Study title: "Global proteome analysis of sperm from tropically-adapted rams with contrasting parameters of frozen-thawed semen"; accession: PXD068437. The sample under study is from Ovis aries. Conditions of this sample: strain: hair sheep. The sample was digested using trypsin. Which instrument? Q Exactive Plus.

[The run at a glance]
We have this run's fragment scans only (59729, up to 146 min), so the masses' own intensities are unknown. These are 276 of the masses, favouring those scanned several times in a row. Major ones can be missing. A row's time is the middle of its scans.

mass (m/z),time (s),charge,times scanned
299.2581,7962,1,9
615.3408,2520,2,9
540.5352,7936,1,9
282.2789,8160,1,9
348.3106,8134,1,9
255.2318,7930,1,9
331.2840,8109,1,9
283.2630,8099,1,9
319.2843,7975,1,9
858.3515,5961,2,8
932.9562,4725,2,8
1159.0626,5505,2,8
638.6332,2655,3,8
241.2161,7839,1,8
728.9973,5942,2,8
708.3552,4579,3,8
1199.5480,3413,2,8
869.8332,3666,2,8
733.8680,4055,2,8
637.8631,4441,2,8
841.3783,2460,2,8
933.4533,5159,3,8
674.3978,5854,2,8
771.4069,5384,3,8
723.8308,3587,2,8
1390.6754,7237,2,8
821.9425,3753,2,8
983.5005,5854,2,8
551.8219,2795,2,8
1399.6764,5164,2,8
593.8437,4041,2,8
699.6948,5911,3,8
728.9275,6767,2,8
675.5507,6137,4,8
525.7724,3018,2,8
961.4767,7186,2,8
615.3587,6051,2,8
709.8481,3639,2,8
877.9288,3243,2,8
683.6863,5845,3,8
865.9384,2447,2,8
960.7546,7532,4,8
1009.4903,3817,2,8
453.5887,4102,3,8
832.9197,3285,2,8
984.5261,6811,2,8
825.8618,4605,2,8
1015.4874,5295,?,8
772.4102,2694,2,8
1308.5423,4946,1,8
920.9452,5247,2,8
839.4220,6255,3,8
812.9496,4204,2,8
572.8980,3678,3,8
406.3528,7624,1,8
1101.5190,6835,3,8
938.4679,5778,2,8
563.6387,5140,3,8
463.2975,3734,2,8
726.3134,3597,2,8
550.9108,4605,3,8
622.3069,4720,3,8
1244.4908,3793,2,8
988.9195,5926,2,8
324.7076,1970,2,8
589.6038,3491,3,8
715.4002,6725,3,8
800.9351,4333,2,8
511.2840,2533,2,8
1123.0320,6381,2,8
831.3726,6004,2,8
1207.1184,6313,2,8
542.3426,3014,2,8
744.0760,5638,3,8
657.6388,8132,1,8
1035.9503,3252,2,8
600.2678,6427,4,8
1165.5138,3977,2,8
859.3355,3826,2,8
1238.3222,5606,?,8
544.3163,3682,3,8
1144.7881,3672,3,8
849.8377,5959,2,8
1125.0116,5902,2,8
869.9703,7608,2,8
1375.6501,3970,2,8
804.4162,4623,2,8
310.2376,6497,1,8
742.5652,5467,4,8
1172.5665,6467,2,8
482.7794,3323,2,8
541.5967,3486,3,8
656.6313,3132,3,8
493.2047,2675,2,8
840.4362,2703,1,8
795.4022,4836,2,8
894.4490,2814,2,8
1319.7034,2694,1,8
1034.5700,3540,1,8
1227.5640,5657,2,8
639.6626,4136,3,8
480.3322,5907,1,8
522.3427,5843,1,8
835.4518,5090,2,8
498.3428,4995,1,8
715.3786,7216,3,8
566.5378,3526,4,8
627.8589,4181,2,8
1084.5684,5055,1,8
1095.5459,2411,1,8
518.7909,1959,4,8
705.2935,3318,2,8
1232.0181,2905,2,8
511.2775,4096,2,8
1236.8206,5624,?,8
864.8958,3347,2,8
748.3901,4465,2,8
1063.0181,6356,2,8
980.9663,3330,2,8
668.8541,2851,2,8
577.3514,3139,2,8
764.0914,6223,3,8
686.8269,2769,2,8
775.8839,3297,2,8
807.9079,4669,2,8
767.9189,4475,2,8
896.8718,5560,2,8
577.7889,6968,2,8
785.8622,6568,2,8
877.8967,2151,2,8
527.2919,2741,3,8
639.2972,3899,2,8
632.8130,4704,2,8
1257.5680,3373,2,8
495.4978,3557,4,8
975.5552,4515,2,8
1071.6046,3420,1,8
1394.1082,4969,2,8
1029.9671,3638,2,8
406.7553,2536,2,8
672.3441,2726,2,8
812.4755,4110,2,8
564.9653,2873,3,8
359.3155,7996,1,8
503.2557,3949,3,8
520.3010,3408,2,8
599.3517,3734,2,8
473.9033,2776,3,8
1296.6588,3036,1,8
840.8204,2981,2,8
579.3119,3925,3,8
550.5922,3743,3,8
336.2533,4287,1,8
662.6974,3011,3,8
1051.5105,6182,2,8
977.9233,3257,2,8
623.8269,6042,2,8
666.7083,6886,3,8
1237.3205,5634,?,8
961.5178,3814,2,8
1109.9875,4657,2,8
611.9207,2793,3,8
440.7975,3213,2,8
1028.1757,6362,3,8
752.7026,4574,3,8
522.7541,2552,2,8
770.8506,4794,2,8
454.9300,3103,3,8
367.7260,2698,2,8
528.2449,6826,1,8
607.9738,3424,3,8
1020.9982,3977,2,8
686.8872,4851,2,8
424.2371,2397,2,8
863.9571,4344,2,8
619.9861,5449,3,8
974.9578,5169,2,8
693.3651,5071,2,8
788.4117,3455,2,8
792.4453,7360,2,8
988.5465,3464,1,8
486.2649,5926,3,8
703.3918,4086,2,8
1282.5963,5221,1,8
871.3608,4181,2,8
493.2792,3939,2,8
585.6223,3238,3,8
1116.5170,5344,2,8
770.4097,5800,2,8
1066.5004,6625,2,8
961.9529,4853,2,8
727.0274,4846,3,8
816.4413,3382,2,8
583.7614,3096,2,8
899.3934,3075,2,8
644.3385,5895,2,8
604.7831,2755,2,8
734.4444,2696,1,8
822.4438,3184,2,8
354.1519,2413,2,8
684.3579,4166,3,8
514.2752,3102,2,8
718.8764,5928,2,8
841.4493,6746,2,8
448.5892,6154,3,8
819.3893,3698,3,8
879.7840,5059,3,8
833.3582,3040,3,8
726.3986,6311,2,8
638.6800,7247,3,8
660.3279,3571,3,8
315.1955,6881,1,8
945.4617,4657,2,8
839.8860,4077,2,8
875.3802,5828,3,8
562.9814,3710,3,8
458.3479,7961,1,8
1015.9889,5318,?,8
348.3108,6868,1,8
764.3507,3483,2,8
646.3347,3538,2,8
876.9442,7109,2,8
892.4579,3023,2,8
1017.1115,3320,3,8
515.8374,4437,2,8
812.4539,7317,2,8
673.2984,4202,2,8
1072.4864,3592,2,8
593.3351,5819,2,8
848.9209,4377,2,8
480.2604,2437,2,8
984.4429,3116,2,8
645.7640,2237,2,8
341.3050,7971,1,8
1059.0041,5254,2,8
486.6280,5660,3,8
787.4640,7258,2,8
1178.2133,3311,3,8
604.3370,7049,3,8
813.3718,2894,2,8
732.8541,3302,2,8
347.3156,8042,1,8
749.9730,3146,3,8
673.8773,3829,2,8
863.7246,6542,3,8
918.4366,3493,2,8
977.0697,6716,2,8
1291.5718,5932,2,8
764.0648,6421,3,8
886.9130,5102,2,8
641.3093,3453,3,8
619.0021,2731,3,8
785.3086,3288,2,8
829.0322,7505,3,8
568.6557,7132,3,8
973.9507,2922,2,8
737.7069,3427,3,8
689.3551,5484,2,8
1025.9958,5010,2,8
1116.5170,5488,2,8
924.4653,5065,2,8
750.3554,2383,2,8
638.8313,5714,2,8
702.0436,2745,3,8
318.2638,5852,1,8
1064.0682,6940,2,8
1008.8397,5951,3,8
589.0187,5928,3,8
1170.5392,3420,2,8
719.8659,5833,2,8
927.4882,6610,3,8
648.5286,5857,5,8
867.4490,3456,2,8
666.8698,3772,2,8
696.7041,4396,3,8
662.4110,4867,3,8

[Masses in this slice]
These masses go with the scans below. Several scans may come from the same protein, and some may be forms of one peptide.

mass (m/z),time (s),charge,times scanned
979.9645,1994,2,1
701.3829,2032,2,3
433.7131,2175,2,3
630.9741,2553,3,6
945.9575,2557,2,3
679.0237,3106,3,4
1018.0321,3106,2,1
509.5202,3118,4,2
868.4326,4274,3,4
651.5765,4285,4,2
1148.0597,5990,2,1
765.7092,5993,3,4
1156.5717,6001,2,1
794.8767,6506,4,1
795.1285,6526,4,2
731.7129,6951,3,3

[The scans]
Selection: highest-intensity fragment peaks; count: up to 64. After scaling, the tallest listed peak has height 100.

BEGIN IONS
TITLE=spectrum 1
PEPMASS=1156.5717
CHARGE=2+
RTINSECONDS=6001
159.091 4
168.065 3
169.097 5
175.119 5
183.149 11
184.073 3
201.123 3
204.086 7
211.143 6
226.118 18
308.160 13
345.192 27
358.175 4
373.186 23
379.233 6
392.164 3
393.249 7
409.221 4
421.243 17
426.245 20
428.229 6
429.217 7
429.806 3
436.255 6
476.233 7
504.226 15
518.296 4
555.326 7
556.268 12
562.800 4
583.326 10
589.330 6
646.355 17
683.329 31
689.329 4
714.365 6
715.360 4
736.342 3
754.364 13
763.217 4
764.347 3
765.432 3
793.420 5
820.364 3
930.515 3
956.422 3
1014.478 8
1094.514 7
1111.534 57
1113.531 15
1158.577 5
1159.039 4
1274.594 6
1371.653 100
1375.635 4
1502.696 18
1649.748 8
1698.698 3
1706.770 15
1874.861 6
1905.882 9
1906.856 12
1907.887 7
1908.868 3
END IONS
Proposed peptide: QVPLPAGFMPYPPYAPC(cam)PPGR - 99%
Protein: Ciliary microtubule inner protein 2A (CIMIP2A, A0AC11D695)
Peak assignments:
169.097	internal PA
175.119	y1
183.149	internal PL-28
211.143	internal PL
226.118	internal PAG
308.160	b3-17
358.175	internal PYP
373.186	internal PAGF
379.233	internal PLPA
392.164	internal MPY
409.221	y4-17
421.243	b4-17
426.245	y4
436.255	internal PLPAG
504.226	internal PAGFM
518.296	b5-17
556.268	y10(2+)
583.326	internal PLPAGF
589.330	b6-17
646.355	b7-17
683.329	y6
689.329	internal PYPPYA
754.364	y7
793.420	b8-17
1014.478	y9
1094.514	y10-17
1111.534	y10
1274.594	y11
1371.653	y12
1502.696	y13
1649.748	y14
1706.770	y15
1874.861	y17

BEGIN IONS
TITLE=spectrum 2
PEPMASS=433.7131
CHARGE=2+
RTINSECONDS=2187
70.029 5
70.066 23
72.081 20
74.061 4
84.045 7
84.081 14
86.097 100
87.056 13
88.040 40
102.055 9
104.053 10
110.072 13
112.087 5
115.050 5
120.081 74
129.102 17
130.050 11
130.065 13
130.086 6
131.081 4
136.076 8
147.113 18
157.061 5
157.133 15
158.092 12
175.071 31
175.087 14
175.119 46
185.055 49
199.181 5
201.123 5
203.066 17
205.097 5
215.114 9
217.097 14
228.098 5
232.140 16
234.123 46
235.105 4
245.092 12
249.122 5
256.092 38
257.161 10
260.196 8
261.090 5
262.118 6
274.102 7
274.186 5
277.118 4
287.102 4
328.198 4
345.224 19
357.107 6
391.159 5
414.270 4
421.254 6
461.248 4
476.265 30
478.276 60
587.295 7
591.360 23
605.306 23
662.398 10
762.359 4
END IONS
Proposed peptide: NFEMLGR - 99%
Protein: Ciliary microtubule inner protein 2A (CIMIP2A, A0AC11D695)
Peak assignments:
84.045	imm. E-18
86.097	imm. L/I
87.056	a1
102.055	imm. E
104.053	imm. M
112.087	imm. R-17
120.081	imm. F
158.092	y1-17
175.119	y1
215.114	y2-17
232.140	y2
234.123	a2
245.092	b2-17
249.122	internal FE-28
261.090	internal EM
262.118	b2
277.118	internal FE
328.198	y3-17
345.224	y3
391.159	b3
476.265	y4
587.295	y5-18
605.306	y5
Likely co-fragmented peptide: DSALGFVR (2+), giving b2 203.066, b3 274.102, y2 274.186, y3 421.254, y4 478.276, y5 591.360, y6 662.398

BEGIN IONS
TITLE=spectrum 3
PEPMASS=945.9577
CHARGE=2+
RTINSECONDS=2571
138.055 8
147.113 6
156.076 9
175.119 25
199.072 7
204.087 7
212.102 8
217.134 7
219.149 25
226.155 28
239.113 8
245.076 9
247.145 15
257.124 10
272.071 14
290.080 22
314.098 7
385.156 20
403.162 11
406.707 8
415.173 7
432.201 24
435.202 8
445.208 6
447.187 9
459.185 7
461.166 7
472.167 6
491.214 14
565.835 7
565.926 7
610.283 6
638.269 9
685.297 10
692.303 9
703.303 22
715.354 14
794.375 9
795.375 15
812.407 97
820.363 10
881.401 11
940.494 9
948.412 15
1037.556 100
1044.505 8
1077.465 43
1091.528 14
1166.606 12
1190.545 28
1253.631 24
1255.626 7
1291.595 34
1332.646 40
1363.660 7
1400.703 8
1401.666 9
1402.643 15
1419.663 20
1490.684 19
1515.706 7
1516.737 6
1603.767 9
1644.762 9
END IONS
Proposed peptide: FVEDFSEPKPPSVPC(cam)R - 99%
Protein: Ciliary microtubule inner protein 2A (CIMIP2A, A0AC11D695)
Peak assignments:
175.119	y1
219.149	a2
247.145	b2
415.173	y3-17
432.201	y3
491.214	b4
715.354	y6
795.375	y7-17
812.407	y7
940.494	y8
1037.556	y9
1166.606	y10
1253.631	y11
1400.703	y12
1644.762	y14
Likely co-fragmented peptide: EC(cam)LAQTIEQQQEMER (2+), giving b2 290.080, b3 403.162, y3 435.202, y5 692.303, b6 703.303, y6 820.363, y8 1077.465, y9 1190.545, y10 1291.595, y12 1490.684, y13 1603.767

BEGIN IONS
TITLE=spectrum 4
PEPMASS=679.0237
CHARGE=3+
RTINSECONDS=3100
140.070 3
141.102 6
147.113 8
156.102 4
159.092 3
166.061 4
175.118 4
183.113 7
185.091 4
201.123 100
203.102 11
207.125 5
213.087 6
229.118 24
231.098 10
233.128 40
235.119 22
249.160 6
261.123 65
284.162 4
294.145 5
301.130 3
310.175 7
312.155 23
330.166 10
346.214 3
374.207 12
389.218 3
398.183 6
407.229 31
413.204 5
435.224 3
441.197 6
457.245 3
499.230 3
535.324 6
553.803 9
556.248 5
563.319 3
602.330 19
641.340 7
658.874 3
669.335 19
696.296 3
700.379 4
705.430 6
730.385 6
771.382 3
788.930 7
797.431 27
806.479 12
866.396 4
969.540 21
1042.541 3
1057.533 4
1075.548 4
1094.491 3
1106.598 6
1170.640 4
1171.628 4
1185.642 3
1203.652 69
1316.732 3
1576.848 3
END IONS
Proposed peptide: DLTEPYIPHYTGLKPYK - 99%
Protein: Ciliary microtubule inner protein 2A (CIMIP2A, A0AC11D695)
Peak assignments:
147.113	y1
201.123	a2
203.102	internal TE-28
207.125	internal PH-28
213.087	internal TE-18
229.118	b2
231.098	internal TE
233.128	internal PY-28
235.119	internal PH
261.123	internal PY
301.130	internal HY
310.175	y2
312.155	b3-18
330.166	b3
374.207	internal PYI
389.218	y3-18
398.183	internal PHY
407.229	y3
435.224	internal YTGL
441.197	b4-18
499.230	internal PHYT
535.324	y4
553.803	y9(2+)
556.248	internal PHYTG
602.330	y10(2+)
658.874	y11(2+)
669.335	internal PHYTGL
705.430	y6
771.382	internal PYIPHY
788.930	y13(2+)
806.479	y7
969.540	y8
1106.598	y9
1185.642	y10-18
1203.652	y10
1316.732	y11
1576.848	y13

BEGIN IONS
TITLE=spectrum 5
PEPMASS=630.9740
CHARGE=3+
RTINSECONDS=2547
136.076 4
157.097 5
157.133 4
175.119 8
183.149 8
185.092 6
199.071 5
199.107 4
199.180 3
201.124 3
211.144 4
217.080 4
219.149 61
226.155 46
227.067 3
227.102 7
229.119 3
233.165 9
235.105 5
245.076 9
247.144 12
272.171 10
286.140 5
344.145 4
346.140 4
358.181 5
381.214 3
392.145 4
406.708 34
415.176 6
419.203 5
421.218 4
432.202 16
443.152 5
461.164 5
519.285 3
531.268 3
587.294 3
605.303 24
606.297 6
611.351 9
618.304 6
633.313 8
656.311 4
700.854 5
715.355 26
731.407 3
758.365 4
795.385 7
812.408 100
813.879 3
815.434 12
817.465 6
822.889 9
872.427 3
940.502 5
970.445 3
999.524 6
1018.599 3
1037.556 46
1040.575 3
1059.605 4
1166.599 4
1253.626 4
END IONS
The same neutral mass as scan 3, at another charge and at about the same time. The peaks in common include that scan's y1, y3, y6, y7, y8, y9, y10 and y11.
Proposed peptide: FVEDFSEPKPPSVPC(cam)R - 99%
Protein: Ciliary microtubule inner protein 2A (CIMIP2A, A0AC11D695)
Peak assignments:
157.097	internal PS-28
175.119	y1
185.092	internal PS
199.071	internal SE-18
199.107	internal EP-28
201.124	internal VE-28
217.080	internal SE
219.149	a2
226.155	internal PK
227.067	internal ED-18
227.102	internal EP
229.119	internal VE
245.076	internal ED
247.144	b2
344.145	internal VED
358.181	y6(2+)
381.214	internal PPSV
392.145	internal EDF
406.708	y7(2+)
415.176	y3-17
432.202	y3
519.285	y9(2+)
531.268	y4
618.304	y5
700.854	y12(2+)
715.355	y6
758.365	y13(2+)
795.385	y7-17
812.408	y7
813.879	y14-18(2+)
822.889	y14(2+)
872.427	y15(2+)
940.502	y8
1037.556	y9
1166.599	y10
1253.626	y11

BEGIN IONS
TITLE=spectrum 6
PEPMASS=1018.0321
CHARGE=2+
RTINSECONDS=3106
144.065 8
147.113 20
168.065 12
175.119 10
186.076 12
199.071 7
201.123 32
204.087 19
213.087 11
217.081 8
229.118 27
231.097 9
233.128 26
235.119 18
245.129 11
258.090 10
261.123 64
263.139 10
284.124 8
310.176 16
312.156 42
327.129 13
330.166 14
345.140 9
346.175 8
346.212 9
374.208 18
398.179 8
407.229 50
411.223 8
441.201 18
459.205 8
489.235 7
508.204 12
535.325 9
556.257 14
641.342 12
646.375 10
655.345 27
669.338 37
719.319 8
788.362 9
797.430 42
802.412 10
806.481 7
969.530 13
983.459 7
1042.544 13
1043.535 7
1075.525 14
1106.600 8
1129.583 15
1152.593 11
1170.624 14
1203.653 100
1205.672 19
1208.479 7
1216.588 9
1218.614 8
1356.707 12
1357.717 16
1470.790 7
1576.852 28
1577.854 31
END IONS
The same neutral mass as scan 4, in a different charge state and at about the same time. Shared peaks include that scan's y2, y3, y4, y7, y8, y9, y10 and y13.
Proposed peptide: DLTEPYIPHYTGLKPYK - 99%
Protein: Ciliary microtubule inner protein 2A (CIMIP2A, A0AC11D695)
Peak assignments:
147.113	y1
201.123	a2
229.118	b2
310.176	y2
312.156	b3-18
330.166	b3
374.208	internal PYI
398.179	internal PHY
407.229	y3
441.201	b4-18
459.205	b4
535.325	y4
556.257	b5
669.338	internal PHYTGL
719.319	b6
806.481	y7
969.530	y8
1106.600	y9
1203.653	y10
1576.852	y13
1577.854	y13 M+1

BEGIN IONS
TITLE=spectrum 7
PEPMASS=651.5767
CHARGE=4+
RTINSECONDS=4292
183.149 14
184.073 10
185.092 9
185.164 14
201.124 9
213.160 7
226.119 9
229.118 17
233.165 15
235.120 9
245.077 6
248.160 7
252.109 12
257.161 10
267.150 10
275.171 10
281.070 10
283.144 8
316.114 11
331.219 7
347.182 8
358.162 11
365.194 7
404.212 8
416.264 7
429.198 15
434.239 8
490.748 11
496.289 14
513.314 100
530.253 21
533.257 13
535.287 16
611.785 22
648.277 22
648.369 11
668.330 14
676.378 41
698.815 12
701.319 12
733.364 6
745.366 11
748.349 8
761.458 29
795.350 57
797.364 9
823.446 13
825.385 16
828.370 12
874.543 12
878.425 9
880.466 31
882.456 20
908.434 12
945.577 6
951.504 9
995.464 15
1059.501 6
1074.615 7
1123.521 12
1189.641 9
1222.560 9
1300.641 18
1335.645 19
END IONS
Proposed peptide: HNLFSPEPHYIPGYAGFYPQLR - 99%
Protein: Ciliary microtubule inner protein 2A (CIMIP2A, A0AC11D695)
Peak assignments:
252.109	b2
257.161	y4(2+)
347.182	b3-18
365.194	b3
416.264	y3
496.289	y4-17
513.314	y4
530.253	b9(2+)
611.785	b10(2+)
668.330	b11(2+)
676.378	y5
745.366	b13(2+)
823.446	y6
825.385	b7
880.466	y7
951.504	y8
1059.501	b9
1222.560	b10
1335.645	b11

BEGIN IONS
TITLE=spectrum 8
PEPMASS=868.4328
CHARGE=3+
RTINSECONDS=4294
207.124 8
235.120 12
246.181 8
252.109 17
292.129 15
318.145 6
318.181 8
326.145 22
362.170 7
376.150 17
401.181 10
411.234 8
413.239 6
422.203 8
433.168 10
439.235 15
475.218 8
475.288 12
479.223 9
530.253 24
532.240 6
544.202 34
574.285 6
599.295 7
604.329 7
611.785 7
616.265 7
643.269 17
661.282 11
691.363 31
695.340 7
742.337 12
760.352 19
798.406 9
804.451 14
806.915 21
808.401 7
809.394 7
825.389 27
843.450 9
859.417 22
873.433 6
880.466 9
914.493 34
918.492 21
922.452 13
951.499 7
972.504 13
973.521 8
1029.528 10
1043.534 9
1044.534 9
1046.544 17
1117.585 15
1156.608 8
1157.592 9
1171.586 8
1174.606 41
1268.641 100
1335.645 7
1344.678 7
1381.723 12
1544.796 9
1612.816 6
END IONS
Same neutral mass as scan 7, in a different charge state and at about the same time. Shared peaks include that scan's b2, b7, b9(2+), b10(2+), b11, y7 and y8.
Proposed peptide: HNLFSPEPHYIPGYAGFYPQLR - 90%
Protein: Ciliary microtubule inner protein 2A (CIMIP2A, A0AC11D695)
Peak assignments:
252.109	b2
292.129	internal GYA
318.145	internal PGY
530.253	b9(2+)
599.295	b5
611.785	b10(2+)
691.363	y12(2+)
825.389	b7
880.466	y7
951.499	y8
1171.586	y10
1268.641	y11
1335.645	b11
1381.723	y12
1544.796	y13

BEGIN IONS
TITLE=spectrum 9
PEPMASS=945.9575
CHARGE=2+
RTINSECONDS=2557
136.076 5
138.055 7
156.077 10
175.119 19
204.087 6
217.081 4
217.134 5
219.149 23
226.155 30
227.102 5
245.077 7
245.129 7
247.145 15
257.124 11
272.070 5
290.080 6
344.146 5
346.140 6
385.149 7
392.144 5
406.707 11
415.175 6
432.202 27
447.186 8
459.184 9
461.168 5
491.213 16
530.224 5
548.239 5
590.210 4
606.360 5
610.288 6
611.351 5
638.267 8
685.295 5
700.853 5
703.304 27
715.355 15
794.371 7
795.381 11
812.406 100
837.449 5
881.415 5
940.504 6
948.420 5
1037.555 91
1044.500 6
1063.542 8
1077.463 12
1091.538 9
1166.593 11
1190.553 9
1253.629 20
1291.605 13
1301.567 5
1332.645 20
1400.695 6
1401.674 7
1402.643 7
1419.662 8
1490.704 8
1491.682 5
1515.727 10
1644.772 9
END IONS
Same neutral mass as scan 5, at another charge and at about the same time. Shared peaks include that scan's y3, y6, y7, y8, y9, y10, y11 and y12(2+).
Proposed peptide: FVEDFSEPKPPSVPC(cam)R - 99%
Protein: Ciliary microtubule inner protein 2A (CIMIP2A, A0AC11D695)
Peak assignments:
175.119	y1
217.081	internal SE
219.149	a2
226.155	internal PK
227.102	internal EP
245.077	internal ED
247.145	b2
344.146	internal VED
392.144	internal EDF
415.175	y3-17
432.202	y3
491.213	b4
606.360	internal PKPPSV
700.853	y12(2+)
715.355	y6
795.381	y7-17
812.406	y7
940.504	y8
1037.555	y9
1166.593	y10
1253.629	y11
1400.695	y12
1515.727	y13
1644.772	y14
Likely co-fragmented peptide: EC(cam)LAQTIEQQQEMER (2+), giving b2 290.080, b6 703.304, y7 948.420, y8 1077.463, y9 1190.553

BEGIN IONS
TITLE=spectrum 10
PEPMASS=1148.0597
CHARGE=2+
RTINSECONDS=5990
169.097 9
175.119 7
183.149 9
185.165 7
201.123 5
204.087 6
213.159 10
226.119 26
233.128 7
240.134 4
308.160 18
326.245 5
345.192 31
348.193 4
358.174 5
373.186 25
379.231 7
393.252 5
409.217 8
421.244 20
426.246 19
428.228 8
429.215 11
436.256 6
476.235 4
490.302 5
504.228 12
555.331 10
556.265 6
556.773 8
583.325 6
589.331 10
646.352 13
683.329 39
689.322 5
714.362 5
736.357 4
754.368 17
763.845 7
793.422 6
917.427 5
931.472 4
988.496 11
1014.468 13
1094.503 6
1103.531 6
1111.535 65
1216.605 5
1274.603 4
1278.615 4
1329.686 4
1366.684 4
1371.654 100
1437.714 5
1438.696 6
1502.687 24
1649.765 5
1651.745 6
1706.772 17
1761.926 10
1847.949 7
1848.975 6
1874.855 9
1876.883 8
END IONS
Relative to scan 1, this peptide measures about 17.02 Da lighter. Shared peaks include scan 1's y10, y10(2+), y11, y12, y13, y14, y15 and y17.
Proposed peptide: (pyro)-QVPLPAGFMPYPPYAPC(cam)PPGR - 99%
Protein: Ciliary microtubule inner protein 2A (CIMIP2A, A0AC11D695)
Peak assignments:
169.097	internal PA
175.119	y1
226.119	internal PAG
308.160	b3
358.174	internal PYP
373.186	internal PAGF
379.231	internal PLPA
393.252	a4
409.217	y4-17
421.244	b4
426.246	y4
429.215	internal PPYA
436.256	internal PLPAG
504.228	internal PAGFM
556.265	y10(2+)
583.325	internal PLPAGF
589.331	b6
646.352	b7
683.329	y6
754.368	y7
793.422	b8
917.427	y8
1014.468	y9
1094.503	y10-17
1111.535	y10
1274.603	y11
1371.654	y12
1502.687	y13
1649.765	y14
1706.772	y15
1874.855	y17

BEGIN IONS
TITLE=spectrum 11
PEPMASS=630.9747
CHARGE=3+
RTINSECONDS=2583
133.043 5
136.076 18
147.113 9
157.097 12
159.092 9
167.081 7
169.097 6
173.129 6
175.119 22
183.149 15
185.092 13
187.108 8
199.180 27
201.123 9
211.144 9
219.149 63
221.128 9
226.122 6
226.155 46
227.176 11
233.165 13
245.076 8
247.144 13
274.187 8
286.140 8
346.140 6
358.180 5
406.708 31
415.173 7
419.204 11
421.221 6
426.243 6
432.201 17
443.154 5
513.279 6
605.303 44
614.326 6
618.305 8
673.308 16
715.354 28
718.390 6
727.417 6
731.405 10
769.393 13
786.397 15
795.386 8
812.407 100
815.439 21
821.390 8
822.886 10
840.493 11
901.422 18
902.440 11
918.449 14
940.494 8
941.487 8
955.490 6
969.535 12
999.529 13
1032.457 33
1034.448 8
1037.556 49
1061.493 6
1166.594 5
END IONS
Same neutral mass as scan 3, in a different charge state and at about the same time. Shared peaks include that scan's b2, y1, y3, y6, y7, y8, y9 and y10.
Proposed peptide: FVEDFSEPKPPSVPC(cam)R - 99%
Protein: Ciliary microtubule inner protein 2A (CIMIP2A, A0AC11D695)
Peak assignments:
133.043	imm. C(cam)
175.119	y1
219.149	a2
247.144	b2
358.180	y6(2+)
406.708	y7(2+)
415.173	y3-17
432.201	y3
618.305	y5
715.354	y6
795.386	y7-17
812.407	y7
822.886	y14(2+)
940.494	y8
1037.556	y9
1061.493	b9-18
1166.594	y10

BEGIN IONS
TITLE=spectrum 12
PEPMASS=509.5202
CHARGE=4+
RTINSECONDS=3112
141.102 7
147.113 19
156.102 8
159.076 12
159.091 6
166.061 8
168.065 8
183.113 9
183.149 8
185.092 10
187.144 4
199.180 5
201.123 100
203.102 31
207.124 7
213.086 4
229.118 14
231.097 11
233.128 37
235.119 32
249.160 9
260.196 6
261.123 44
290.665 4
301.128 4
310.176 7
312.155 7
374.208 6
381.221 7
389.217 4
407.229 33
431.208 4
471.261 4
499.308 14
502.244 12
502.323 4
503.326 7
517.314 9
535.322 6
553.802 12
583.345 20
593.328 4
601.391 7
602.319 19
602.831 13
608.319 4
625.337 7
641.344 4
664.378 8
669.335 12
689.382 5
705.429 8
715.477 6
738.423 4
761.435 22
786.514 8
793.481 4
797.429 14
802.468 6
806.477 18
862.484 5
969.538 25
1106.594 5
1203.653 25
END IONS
Same neutral mass as scan 6, in a different charge state and at about the same time. Shared peaks include that scan's y1, y2, y3, y4, y7, y8, y9 and y10.
Proposed peptide: DLTEPYIPHYTGLKPYK - 99%
Protein: Ciliary microtubule inner protein 2A (CIMIP2A, A0AC11D695)
Peak assignments:
147.113	y1
201.123	a2
229.118	b2
310.176	y2
312.155	b3-18
374.208	internal PYI
389.217	y3-18
407.229	y3
471.261	internal PYIP
517.314	y4-18
535.322	y4
553.802	y9(2+)
593.328	y10-18(2+)
608.319	internal PYIPH
669.335	internal PHYTGL
705.429	y6
806.477	y7
969.538	y8
1106.594	y9
1203.653	y10

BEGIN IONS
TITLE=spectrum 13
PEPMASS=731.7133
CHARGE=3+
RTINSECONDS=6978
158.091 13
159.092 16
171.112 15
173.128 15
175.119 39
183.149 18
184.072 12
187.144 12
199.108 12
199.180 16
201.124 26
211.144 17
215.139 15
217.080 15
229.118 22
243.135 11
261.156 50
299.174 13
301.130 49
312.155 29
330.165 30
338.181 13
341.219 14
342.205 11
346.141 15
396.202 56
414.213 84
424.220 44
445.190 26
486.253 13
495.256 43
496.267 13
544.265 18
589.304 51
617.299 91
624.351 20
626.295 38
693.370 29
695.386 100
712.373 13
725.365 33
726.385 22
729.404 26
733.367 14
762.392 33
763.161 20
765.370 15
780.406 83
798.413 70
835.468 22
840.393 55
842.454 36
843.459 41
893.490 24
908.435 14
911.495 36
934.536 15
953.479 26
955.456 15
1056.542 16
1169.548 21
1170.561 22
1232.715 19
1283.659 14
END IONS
Proposed peptide: HYLPLSSILDTLDVMAYNK - 99%
Protein: Beta-hexosaminidase (B2LSM6)
Peak assignments:
173.128	internal LS-28
183.149	internal LP-28
187.144	internal TL-28
201.124	internal LS
211.144	internal LP
215.139	internal TL
217.080	internal DT
229.118	internal LD
261.156	y2
301.130	b2
312.155	internal LDT-18
330.165	internal LDT
342.205	internal ILD
346.141	internal DVM
396.202	b3-18
414.213	b3
424.220	y3
445.190	internal DTLD
495.256	y4
624.351	b5
626.295	y5
693.370	b6-18
725.365	y6
733.367	y13-17(2+)
780.406	b7-18
798.413	b7
840.393	y7
893.490	b8-18
911.495	b8
953.479	y8
1169.548	y10
1170.561	y10 M+1

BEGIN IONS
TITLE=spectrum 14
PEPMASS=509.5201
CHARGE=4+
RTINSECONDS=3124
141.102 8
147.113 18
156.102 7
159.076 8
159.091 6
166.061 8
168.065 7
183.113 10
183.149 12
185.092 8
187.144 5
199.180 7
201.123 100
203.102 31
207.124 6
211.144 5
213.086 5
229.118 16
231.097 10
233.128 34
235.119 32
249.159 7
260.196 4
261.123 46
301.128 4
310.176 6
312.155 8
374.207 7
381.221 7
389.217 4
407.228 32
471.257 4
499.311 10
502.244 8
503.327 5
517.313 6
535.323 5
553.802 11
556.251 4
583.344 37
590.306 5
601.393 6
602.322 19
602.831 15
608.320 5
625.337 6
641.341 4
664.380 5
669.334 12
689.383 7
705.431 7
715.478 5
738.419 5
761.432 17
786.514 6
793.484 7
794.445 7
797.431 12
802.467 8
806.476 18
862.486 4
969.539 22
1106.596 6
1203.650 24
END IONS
The same precursor as scan 12 and at about the same time. The peaks in common include scan 12's y3, y4, y6, y7, y8, y9, y9(2+) and y10.
Proposed peptide: DLTEPYIPHYTGLKPYK - 99%
Protein: Ciliary microtubule inner protein 2A (CIMIP2A, A0AC11D695)
Peak assignments:
147.113	y1
201.123	a2
229.118	b2
310.176	y2
312.155	b3-18
374.207	internal PYI
389.217	y3-18
407.228	y3
471.257	internal PYIP
517.313	y4-18
535.323	y4
553.802	y9(2+)
556.251	internal PHYTG
608.320	internal PYIPH
669.334	internal PHYTGL
705.431	y6
806.476	y7
969.539	y8
1106.596	y9
1203.650	y10

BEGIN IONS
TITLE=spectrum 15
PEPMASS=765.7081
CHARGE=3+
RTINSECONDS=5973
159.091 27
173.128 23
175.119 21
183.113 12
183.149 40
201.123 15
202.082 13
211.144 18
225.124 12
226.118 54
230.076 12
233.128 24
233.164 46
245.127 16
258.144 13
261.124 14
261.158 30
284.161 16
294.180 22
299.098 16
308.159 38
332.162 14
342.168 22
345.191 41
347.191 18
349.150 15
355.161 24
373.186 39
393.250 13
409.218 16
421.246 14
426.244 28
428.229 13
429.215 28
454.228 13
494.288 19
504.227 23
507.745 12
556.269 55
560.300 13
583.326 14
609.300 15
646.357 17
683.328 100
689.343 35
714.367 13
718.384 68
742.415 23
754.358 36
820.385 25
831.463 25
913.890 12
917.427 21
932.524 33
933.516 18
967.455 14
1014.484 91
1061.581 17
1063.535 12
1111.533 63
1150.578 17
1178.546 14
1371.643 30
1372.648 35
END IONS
The same neutral mass as scan 10, at another charge and at about the same time. Recurring here: scan 10's y4, y6, y7, y8, y9, y10, y10(2+) and y12.
Proposed peptide: (pyro)-QVPLPAGFMPYPPYAPC(cam)PPGR - 99%
Protein: Ciliary microtubule inner protein 2A (CIMIP2A, A0AC11D695)
Peak assignments:
175.119	y1
183.113	a2
226.118	internal PAG
308.159	b3
332.162	internal PYA
342.168	y6(2+)
373.186	internal PAGF
393.250	a4
409.218	y4-17
421.246	b4
426.244	y4
429.215	internal PPYA
504.227	internal PAGFM
507.745	y9(2+)
556.269	y10(2+)
583.326	internal PLPAGF
646.357	b7
683.328	y6
754.358	y7
917.427	y8
1014.484	y9
1111.533	y10
1371.643	y12
1372.648	y12 M+1

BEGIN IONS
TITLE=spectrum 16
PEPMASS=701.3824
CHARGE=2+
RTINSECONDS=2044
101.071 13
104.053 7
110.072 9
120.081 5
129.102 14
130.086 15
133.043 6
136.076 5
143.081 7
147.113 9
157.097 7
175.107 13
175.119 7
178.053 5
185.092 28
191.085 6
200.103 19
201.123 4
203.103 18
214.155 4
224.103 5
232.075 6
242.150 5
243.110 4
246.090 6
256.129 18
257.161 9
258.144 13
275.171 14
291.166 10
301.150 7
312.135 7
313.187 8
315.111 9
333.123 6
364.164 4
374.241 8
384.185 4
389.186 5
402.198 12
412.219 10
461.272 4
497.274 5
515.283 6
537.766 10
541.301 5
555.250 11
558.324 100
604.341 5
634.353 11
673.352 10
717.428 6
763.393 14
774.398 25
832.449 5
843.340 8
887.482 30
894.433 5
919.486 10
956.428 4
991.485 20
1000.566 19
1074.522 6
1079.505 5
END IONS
Proposed peptide: TTAQLLTDPSVQK - 99%
Protein: Ciliary microtubule inner protein 2A (CIMIP2A, A0AC11D695)
Peak assignments:
101.071	imm. Q
129.102	y1-18
130.086	y1-17
147.113	y1
175.107	a2
185.092	b2-18
200.103	internal AQ
203.103	b2
214.155	internal QL-28
242.150	internal QL
256.129	b3-18
257.161	y2-18
258.144	y2-17
275.171	y2
301.150	internal TAQ
313.187	internal AQL
374.241	y3
384.185	b4-18
402.198	b4
412.219	internal PSVQ
461.272	y4
497.274	b5-18
515.283	b5
541.301	y5-17
558.324	y5
673.352	y6
774.398	y7
887.482	y8
1000.566	y9

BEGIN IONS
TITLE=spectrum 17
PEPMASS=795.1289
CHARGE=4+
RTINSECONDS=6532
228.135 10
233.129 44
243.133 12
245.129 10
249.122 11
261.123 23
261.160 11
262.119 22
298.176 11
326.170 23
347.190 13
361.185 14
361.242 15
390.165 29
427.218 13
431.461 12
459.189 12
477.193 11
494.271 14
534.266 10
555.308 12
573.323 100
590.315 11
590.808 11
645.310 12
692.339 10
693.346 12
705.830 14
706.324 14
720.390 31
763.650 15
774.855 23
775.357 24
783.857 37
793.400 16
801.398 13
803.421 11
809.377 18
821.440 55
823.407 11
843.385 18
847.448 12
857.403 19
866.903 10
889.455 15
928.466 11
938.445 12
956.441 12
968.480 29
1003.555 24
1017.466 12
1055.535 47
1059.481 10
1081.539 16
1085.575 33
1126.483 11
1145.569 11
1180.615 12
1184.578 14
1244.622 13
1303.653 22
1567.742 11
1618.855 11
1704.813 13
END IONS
Proposed peptide: FNVFHWHLVDDSSFPYESFTFPDLTK selected as M+2 - 90%
Protein: Beta-hexosaminidase (B2LSM6)
Peak assignments:
262.119	b2
326.170	internal PDL
361.185	b3
361.242	y3
390.165	internal PYE
427.218	internal PDLT
477.193	internal PYES
555.308	y5-18
573.323	y5
590.808	b9(2+)
645.310	b5
705.830	b11(2+)
720.390	y6
783.857	b13-18(2+)
803.421	y7-18
821.440	y7
857.403	b14-18(2+)
1055.535	y9
1081.539	b8
1180.615	b9
1184.578	y10

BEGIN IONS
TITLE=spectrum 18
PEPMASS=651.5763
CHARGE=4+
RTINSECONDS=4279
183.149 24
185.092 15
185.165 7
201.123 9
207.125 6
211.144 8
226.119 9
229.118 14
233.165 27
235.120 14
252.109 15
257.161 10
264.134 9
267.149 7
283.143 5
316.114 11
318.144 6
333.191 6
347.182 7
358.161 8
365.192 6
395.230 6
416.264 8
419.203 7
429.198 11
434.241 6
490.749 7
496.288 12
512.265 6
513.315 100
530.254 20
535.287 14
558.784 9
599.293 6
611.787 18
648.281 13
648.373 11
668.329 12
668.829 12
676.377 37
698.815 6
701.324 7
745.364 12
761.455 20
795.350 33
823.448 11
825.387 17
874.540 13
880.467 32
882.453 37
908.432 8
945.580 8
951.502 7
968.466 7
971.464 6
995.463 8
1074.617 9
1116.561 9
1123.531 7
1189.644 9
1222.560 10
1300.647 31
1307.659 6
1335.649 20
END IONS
Same neutral mass as scan 8, at another charge and at about the same time. Shared peaks include that scan's b2, b5, b7, b9(2+), b10(2+), b11, y7 and y8.
Proposed peptide: HNLFSPEPHYIPGYAGFYPQLR - 99%
Protein: Ciliary microtubule inner protein 2A (CIMIP2A, A0AC11D695)
Peak assignments:
183.149	internal IP-28
185.092	internal SP
207.125	internal PH-28
211.144	internal IP
226.119	internal PQ
235.120	internal PH
252.109	b2
257.161	y4(2+)
318.144	internal PGY
347.182	b3-18
365.192	b3
416.264	y3
496.288	y4-17
512.265	b4
513.315	y4
530.254	b9(2+)
599.293	b5
611.787	b10(2+)
668.329	b11(2+)
668.829	b11(2+) M+1
676.377	y5
745.364	b13(2+)
823.448	y6
825.387	b7
880.467	y7
951.502	y8
1222.560	b10
1307.659	a11
1335.649	b11

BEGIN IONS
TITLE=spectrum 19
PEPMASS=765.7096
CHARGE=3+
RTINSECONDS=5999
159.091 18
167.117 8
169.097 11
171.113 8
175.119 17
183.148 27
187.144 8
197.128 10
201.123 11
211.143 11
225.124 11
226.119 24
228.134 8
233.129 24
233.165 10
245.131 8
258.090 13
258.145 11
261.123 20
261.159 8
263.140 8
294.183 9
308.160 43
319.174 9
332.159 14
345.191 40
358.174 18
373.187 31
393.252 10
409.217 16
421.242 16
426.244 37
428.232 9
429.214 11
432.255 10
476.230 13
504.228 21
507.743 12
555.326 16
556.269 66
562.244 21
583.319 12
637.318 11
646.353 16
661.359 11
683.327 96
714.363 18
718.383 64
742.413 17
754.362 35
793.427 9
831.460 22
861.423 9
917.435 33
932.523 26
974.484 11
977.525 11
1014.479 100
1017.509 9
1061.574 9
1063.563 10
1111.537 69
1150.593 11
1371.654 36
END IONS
The same neutral mass as scan 10, in a different charge state and at about the same time. Recurring here: that scan's y4, y6, y7, y8, y9, y10, y10(2+) and y12.
Proposed peptide: (pyro)-QVPLPAGFMPYPPYAPC(cam)PPGR - 99%
Protein: Ciliary microtubule inner protein 2A (CIMIP2A, A0AC11D695)
Peak assignments:
169.097	internal PA
175.119	y1
183.148	internal PL-28
197.128	internal VP
211.143	internal PL
226.119	internal PAG
233.129	internal PY-28
258.090	internal PC(cam)
261.123	internal PY
308.160	b3
332.159	internal PYA
358.174	internal PYP
373.187	internal PAGF
409.217	y4-17
421.242	b4
426.244	y4
429.214	internal PPYA
504.228	internal PAGFM
507.743	y9(2+)
556.269	y10(2+)
583.319	internal PLPAGF
646.353	b7
683.327	y6
754.362	y7
793.427	b8
917.435	y8
1014.479	y9
1111.537	y10
1371.654	y12

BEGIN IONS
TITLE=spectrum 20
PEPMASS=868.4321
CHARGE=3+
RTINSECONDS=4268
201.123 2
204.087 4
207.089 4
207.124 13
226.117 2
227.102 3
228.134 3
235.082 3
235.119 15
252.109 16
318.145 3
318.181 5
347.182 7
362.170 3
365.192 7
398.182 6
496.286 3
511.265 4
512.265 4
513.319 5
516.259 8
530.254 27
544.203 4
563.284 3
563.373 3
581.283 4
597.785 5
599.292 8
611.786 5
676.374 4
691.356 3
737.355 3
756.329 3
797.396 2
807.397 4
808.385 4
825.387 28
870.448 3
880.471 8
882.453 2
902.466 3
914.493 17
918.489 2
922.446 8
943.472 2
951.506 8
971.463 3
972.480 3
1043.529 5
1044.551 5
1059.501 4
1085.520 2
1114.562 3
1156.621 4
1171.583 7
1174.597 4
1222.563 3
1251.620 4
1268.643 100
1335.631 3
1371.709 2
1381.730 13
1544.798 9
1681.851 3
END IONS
The same neutral mass as scan 18, in a different charge state and at about the same time. Shared peaks include that scan's b9(2+), b10, b10(2+), b11, y4, y5, y7 and y8.
Proposed peptide: HNLFSPEPHYIPGYAGFYPQLR - 99%
Protein: Ciliary microtubule inner protein 2A (CIMIP2A, A0AC11D695)
Peak assignments:
207.124	internal PH-28
226.117	internal PQ
227.102	internal PE
228.134	internal NL
235.082	b2-17
235.119	internal PH
252.109	b2
318.145	internal PGY
347.182	b3-18
365.192	b3
398.182	internal PHY
496.286	y4-17
511.265	internal PHYI
512.265	b4
513.319	y4
530.254	b9(2+)
581.283	b5-18
599.292	b5
611.786	b10(2+)
676.374	y5
691.356	y12(2+)
797.396	a7
825.387	b7
880.471	y7
922.446	b8
951.506	y8
1059.501	b9
1085.520	b19-18(2+)
1114.562	y9
1171.583	y10
1222.563	b10
1251.620	y11-17
1268.643	y11
1335.631	b11
1381.730	y12
1544.798	y13
1681.851	y14

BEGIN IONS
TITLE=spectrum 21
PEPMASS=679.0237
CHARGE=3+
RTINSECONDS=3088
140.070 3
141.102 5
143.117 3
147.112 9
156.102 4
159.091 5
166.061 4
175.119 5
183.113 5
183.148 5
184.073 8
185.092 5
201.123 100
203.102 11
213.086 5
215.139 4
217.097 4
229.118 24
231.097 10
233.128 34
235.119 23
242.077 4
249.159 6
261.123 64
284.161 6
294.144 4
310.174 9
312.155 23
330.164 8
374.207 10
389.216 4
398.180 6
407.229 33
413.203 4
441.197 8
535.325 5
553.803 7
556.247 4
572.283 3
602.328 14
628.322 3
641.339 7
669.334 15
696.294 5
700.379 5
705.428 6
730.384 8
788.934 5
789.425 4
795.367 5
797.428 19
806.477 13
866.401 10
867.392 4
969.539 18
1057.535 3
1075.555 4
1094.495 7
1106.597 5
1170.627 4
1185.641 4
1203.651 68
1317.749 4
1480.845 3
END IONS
Same precursor as scan 4 and at about the same time. The peaks in common include that scan's y6, y7, y8, y9, y9(2+), y10, y10(2+) and y13(2+).
Proposed peptide: DLTEPYIPHYTGLKPYK - 99%
Protein: Ciliary microtubule inner protein 2A (CIMIP2A, A0AC11D695)
Peak assignments:
147.112	y1
201.123	a2
203.102	internal TE-28
213.086	internal TE-18
215.139	internal LT
229.118	b2
231.097	internal TE
233.128	internal PY-28
235.119	internal PH
261.123	internal PY
310.174	y2
312.155	b3-18
330.164	b3
374.207	internal PYI
389.216	y3-18
398.180	internal PHY
407.229	y3
441.197	b4-18
535.325	y4
553.803	y9(2+)
556.247	internal PHYTG
602.328	y10(2+)
669.334	internal PHYTGL
705.428	y6
788.934	y13(2+)
806.477	y7
969.539	y8
1106.597	y9
1185.641	y10-18
1203.651	y10

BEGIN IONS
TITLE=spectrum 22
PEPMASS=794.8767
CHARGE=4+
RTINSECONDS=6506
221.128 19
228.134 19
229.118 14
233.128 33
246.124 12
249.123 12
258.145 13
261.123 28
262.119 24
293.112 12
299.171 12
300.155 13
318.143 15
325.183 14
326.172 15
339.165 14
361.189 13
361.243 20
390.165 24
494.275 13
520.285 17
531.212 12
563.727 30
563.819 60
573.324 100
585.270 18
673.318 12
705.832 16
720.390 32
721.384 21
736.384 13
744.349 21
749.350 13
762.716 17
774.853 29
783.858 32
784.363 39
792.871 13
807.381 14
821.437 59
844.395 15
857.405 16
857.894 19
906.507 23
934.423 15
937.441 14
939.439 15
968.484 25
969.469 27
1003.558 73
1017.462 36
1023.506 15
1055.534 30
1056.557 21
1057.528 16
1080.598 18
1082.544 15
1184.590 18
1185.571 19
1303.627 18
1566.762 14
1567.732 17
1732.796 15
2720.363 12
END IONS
Proposed peptide: FNVFHWHLVDDSSFPYESFTFPDLTK selected as M+1 - 90%
Protein: Beta-hexosaminidase (B2LSM6)
Peak assignments:
262.119	b2
326.172	internal PDL
361.189	b3
361.243	y3
390.165	internal PYE
573.324	y5
705.832	b11(2+)
720.390	y6
749.350	b12(2+)
783.858	b13-18(2+)
784.363	b13-17(2+)
792.871	b13(2+)
821.437	y7
844.395	y21(3+)
857.405	b14-18(2+)
857.894	b14-17(2+)
1055.534	y9
1184.590	y10

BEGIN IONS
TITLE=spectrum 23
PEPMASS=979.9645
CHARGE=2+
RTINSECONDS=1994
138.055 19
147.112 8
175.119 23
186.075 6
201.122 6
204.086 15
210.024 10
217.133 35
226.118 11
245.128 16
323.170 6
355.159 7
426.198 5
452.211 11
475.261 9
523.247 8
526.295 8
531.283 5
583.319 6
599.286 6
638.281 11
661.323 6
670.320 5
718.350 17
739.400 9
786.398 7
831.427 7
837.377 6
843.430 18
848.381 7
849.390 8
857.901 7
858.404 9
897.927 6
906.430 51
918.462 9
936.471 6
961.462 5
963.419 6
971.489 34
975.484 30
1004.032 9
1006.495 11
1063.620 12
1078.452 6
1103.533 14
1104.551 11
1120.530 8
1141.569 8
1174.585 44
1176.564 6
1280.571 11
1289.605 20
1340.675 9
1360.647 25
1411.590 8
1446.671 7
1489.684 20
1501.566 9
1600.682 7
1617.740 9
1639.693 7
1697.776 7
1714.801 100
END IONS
Proposed peptide: FPPQEADAQGSLGGENVSR - 99%
Protein: Ciliary microtubule inner protein 2A (CIMIP2A, A0AC11D695)
Peak assignments:
175.119	y1
201.122	internal SL
217.133	a2
226.118	internal PQ
245.128	b2
323.170	internal PPQ
355.159	internal PQE
426.198	internal PQEA
452.211	internal PPQE
475.261	y4
523.247	internal PPQEA
599.286	b5
638.281	internal PPQEAD
661.323	y6
670.320	b6
718.350	y7
831.427	y8
849.390	y17-17(2+)
857.901	y17(2+)
858.404	y17(2+) M+1
897.927	y18-17(2+)
906.430	y18(2+)
918.462	y9
975.484	y10
1103.533	y11
1174.585	y12
1280.571	b13-18
1289.605	y13
1360.647	y14
1489.684	y15
1617.740	y16
1697.776	b17
1714.801	y17

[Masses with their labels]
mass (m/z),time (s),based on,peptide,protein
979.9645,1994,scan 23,FPPQEADAQGSLGGENVSR,CIMIP2A
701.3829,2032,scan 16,TTAQLLTDPSVQK,CIMIP2A
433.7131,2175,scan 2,NFEMLGR,CIMIP2A
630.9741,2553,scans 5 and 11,FVEDFSEPKPPSVPC(cam)R,CIMIP2A
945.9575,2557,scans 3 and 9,FVEDFSEPKPPSVPC(cam)R,CIMIP2A
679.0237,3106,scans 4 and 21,DLTEPYIPHYTGLKPYK,CIMIP2A
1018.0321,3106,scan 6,DLTEPYIPHYTGLKPYK,CIMIP2A
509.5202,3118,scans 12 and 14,DLTEPYIPHYTGLKPYK,CIMIP2A
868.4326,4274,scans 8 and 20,HNLFSPEPHYIPGYAGFYPQLR,CIMIP2A
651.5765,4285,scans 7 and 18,HNLFSPEPHYIPGYAGFYPQLR,CIMIP2A
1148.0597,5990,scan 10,(pyro)-QVPLPAGFMPYPPYAPC(cam)PPGR,CIMIP2A
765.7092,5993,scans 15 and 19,(pyro)-QVPLPAGFMPYPPYAPC(cam)PPGR,CIMIP2A
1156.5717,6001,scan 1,QVPLPAGFMPYPPYAPC(cam)PPGR,CIMIP2A
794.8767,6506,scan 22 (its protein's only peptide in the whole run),FNVFHWHLVDDSSFPYESFTFPDLTK selected as M+1,Beta-hexosaminidase (B2LSM6) (rests on one peptide)
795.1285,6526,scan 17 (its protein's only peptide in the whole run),FNVFHWHLVDDSSFPYESFTFPDLTK selected as M+2,Beta-hexosaminidase (B2LSM6) (rests on one peptide)
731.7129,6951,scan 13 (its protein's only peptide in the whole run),HYLPLSSILDTLDVMAYNK,Beta-hexosaminidase (B2LSM6) (rests on one peptide)

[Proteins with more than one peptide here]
- Scans 1, 2, 3, 4, 5, 6, 7, 8, 9, 10, 11, 12, 14, 15, 16, 18, 19, 20, 21 and 23: 7 peptides of Ciliary microtubule inner protein 2A (CIMIP2A, A0AC11D695). These scans cover residues 7-28, 38-50 and 64-143 of its 330 residues.
- Scans 13, 17 and 22: 2 peptides of Beta-hexosaminidase (B2LSM6). These scans cover residues 179-223 of its 529 residues.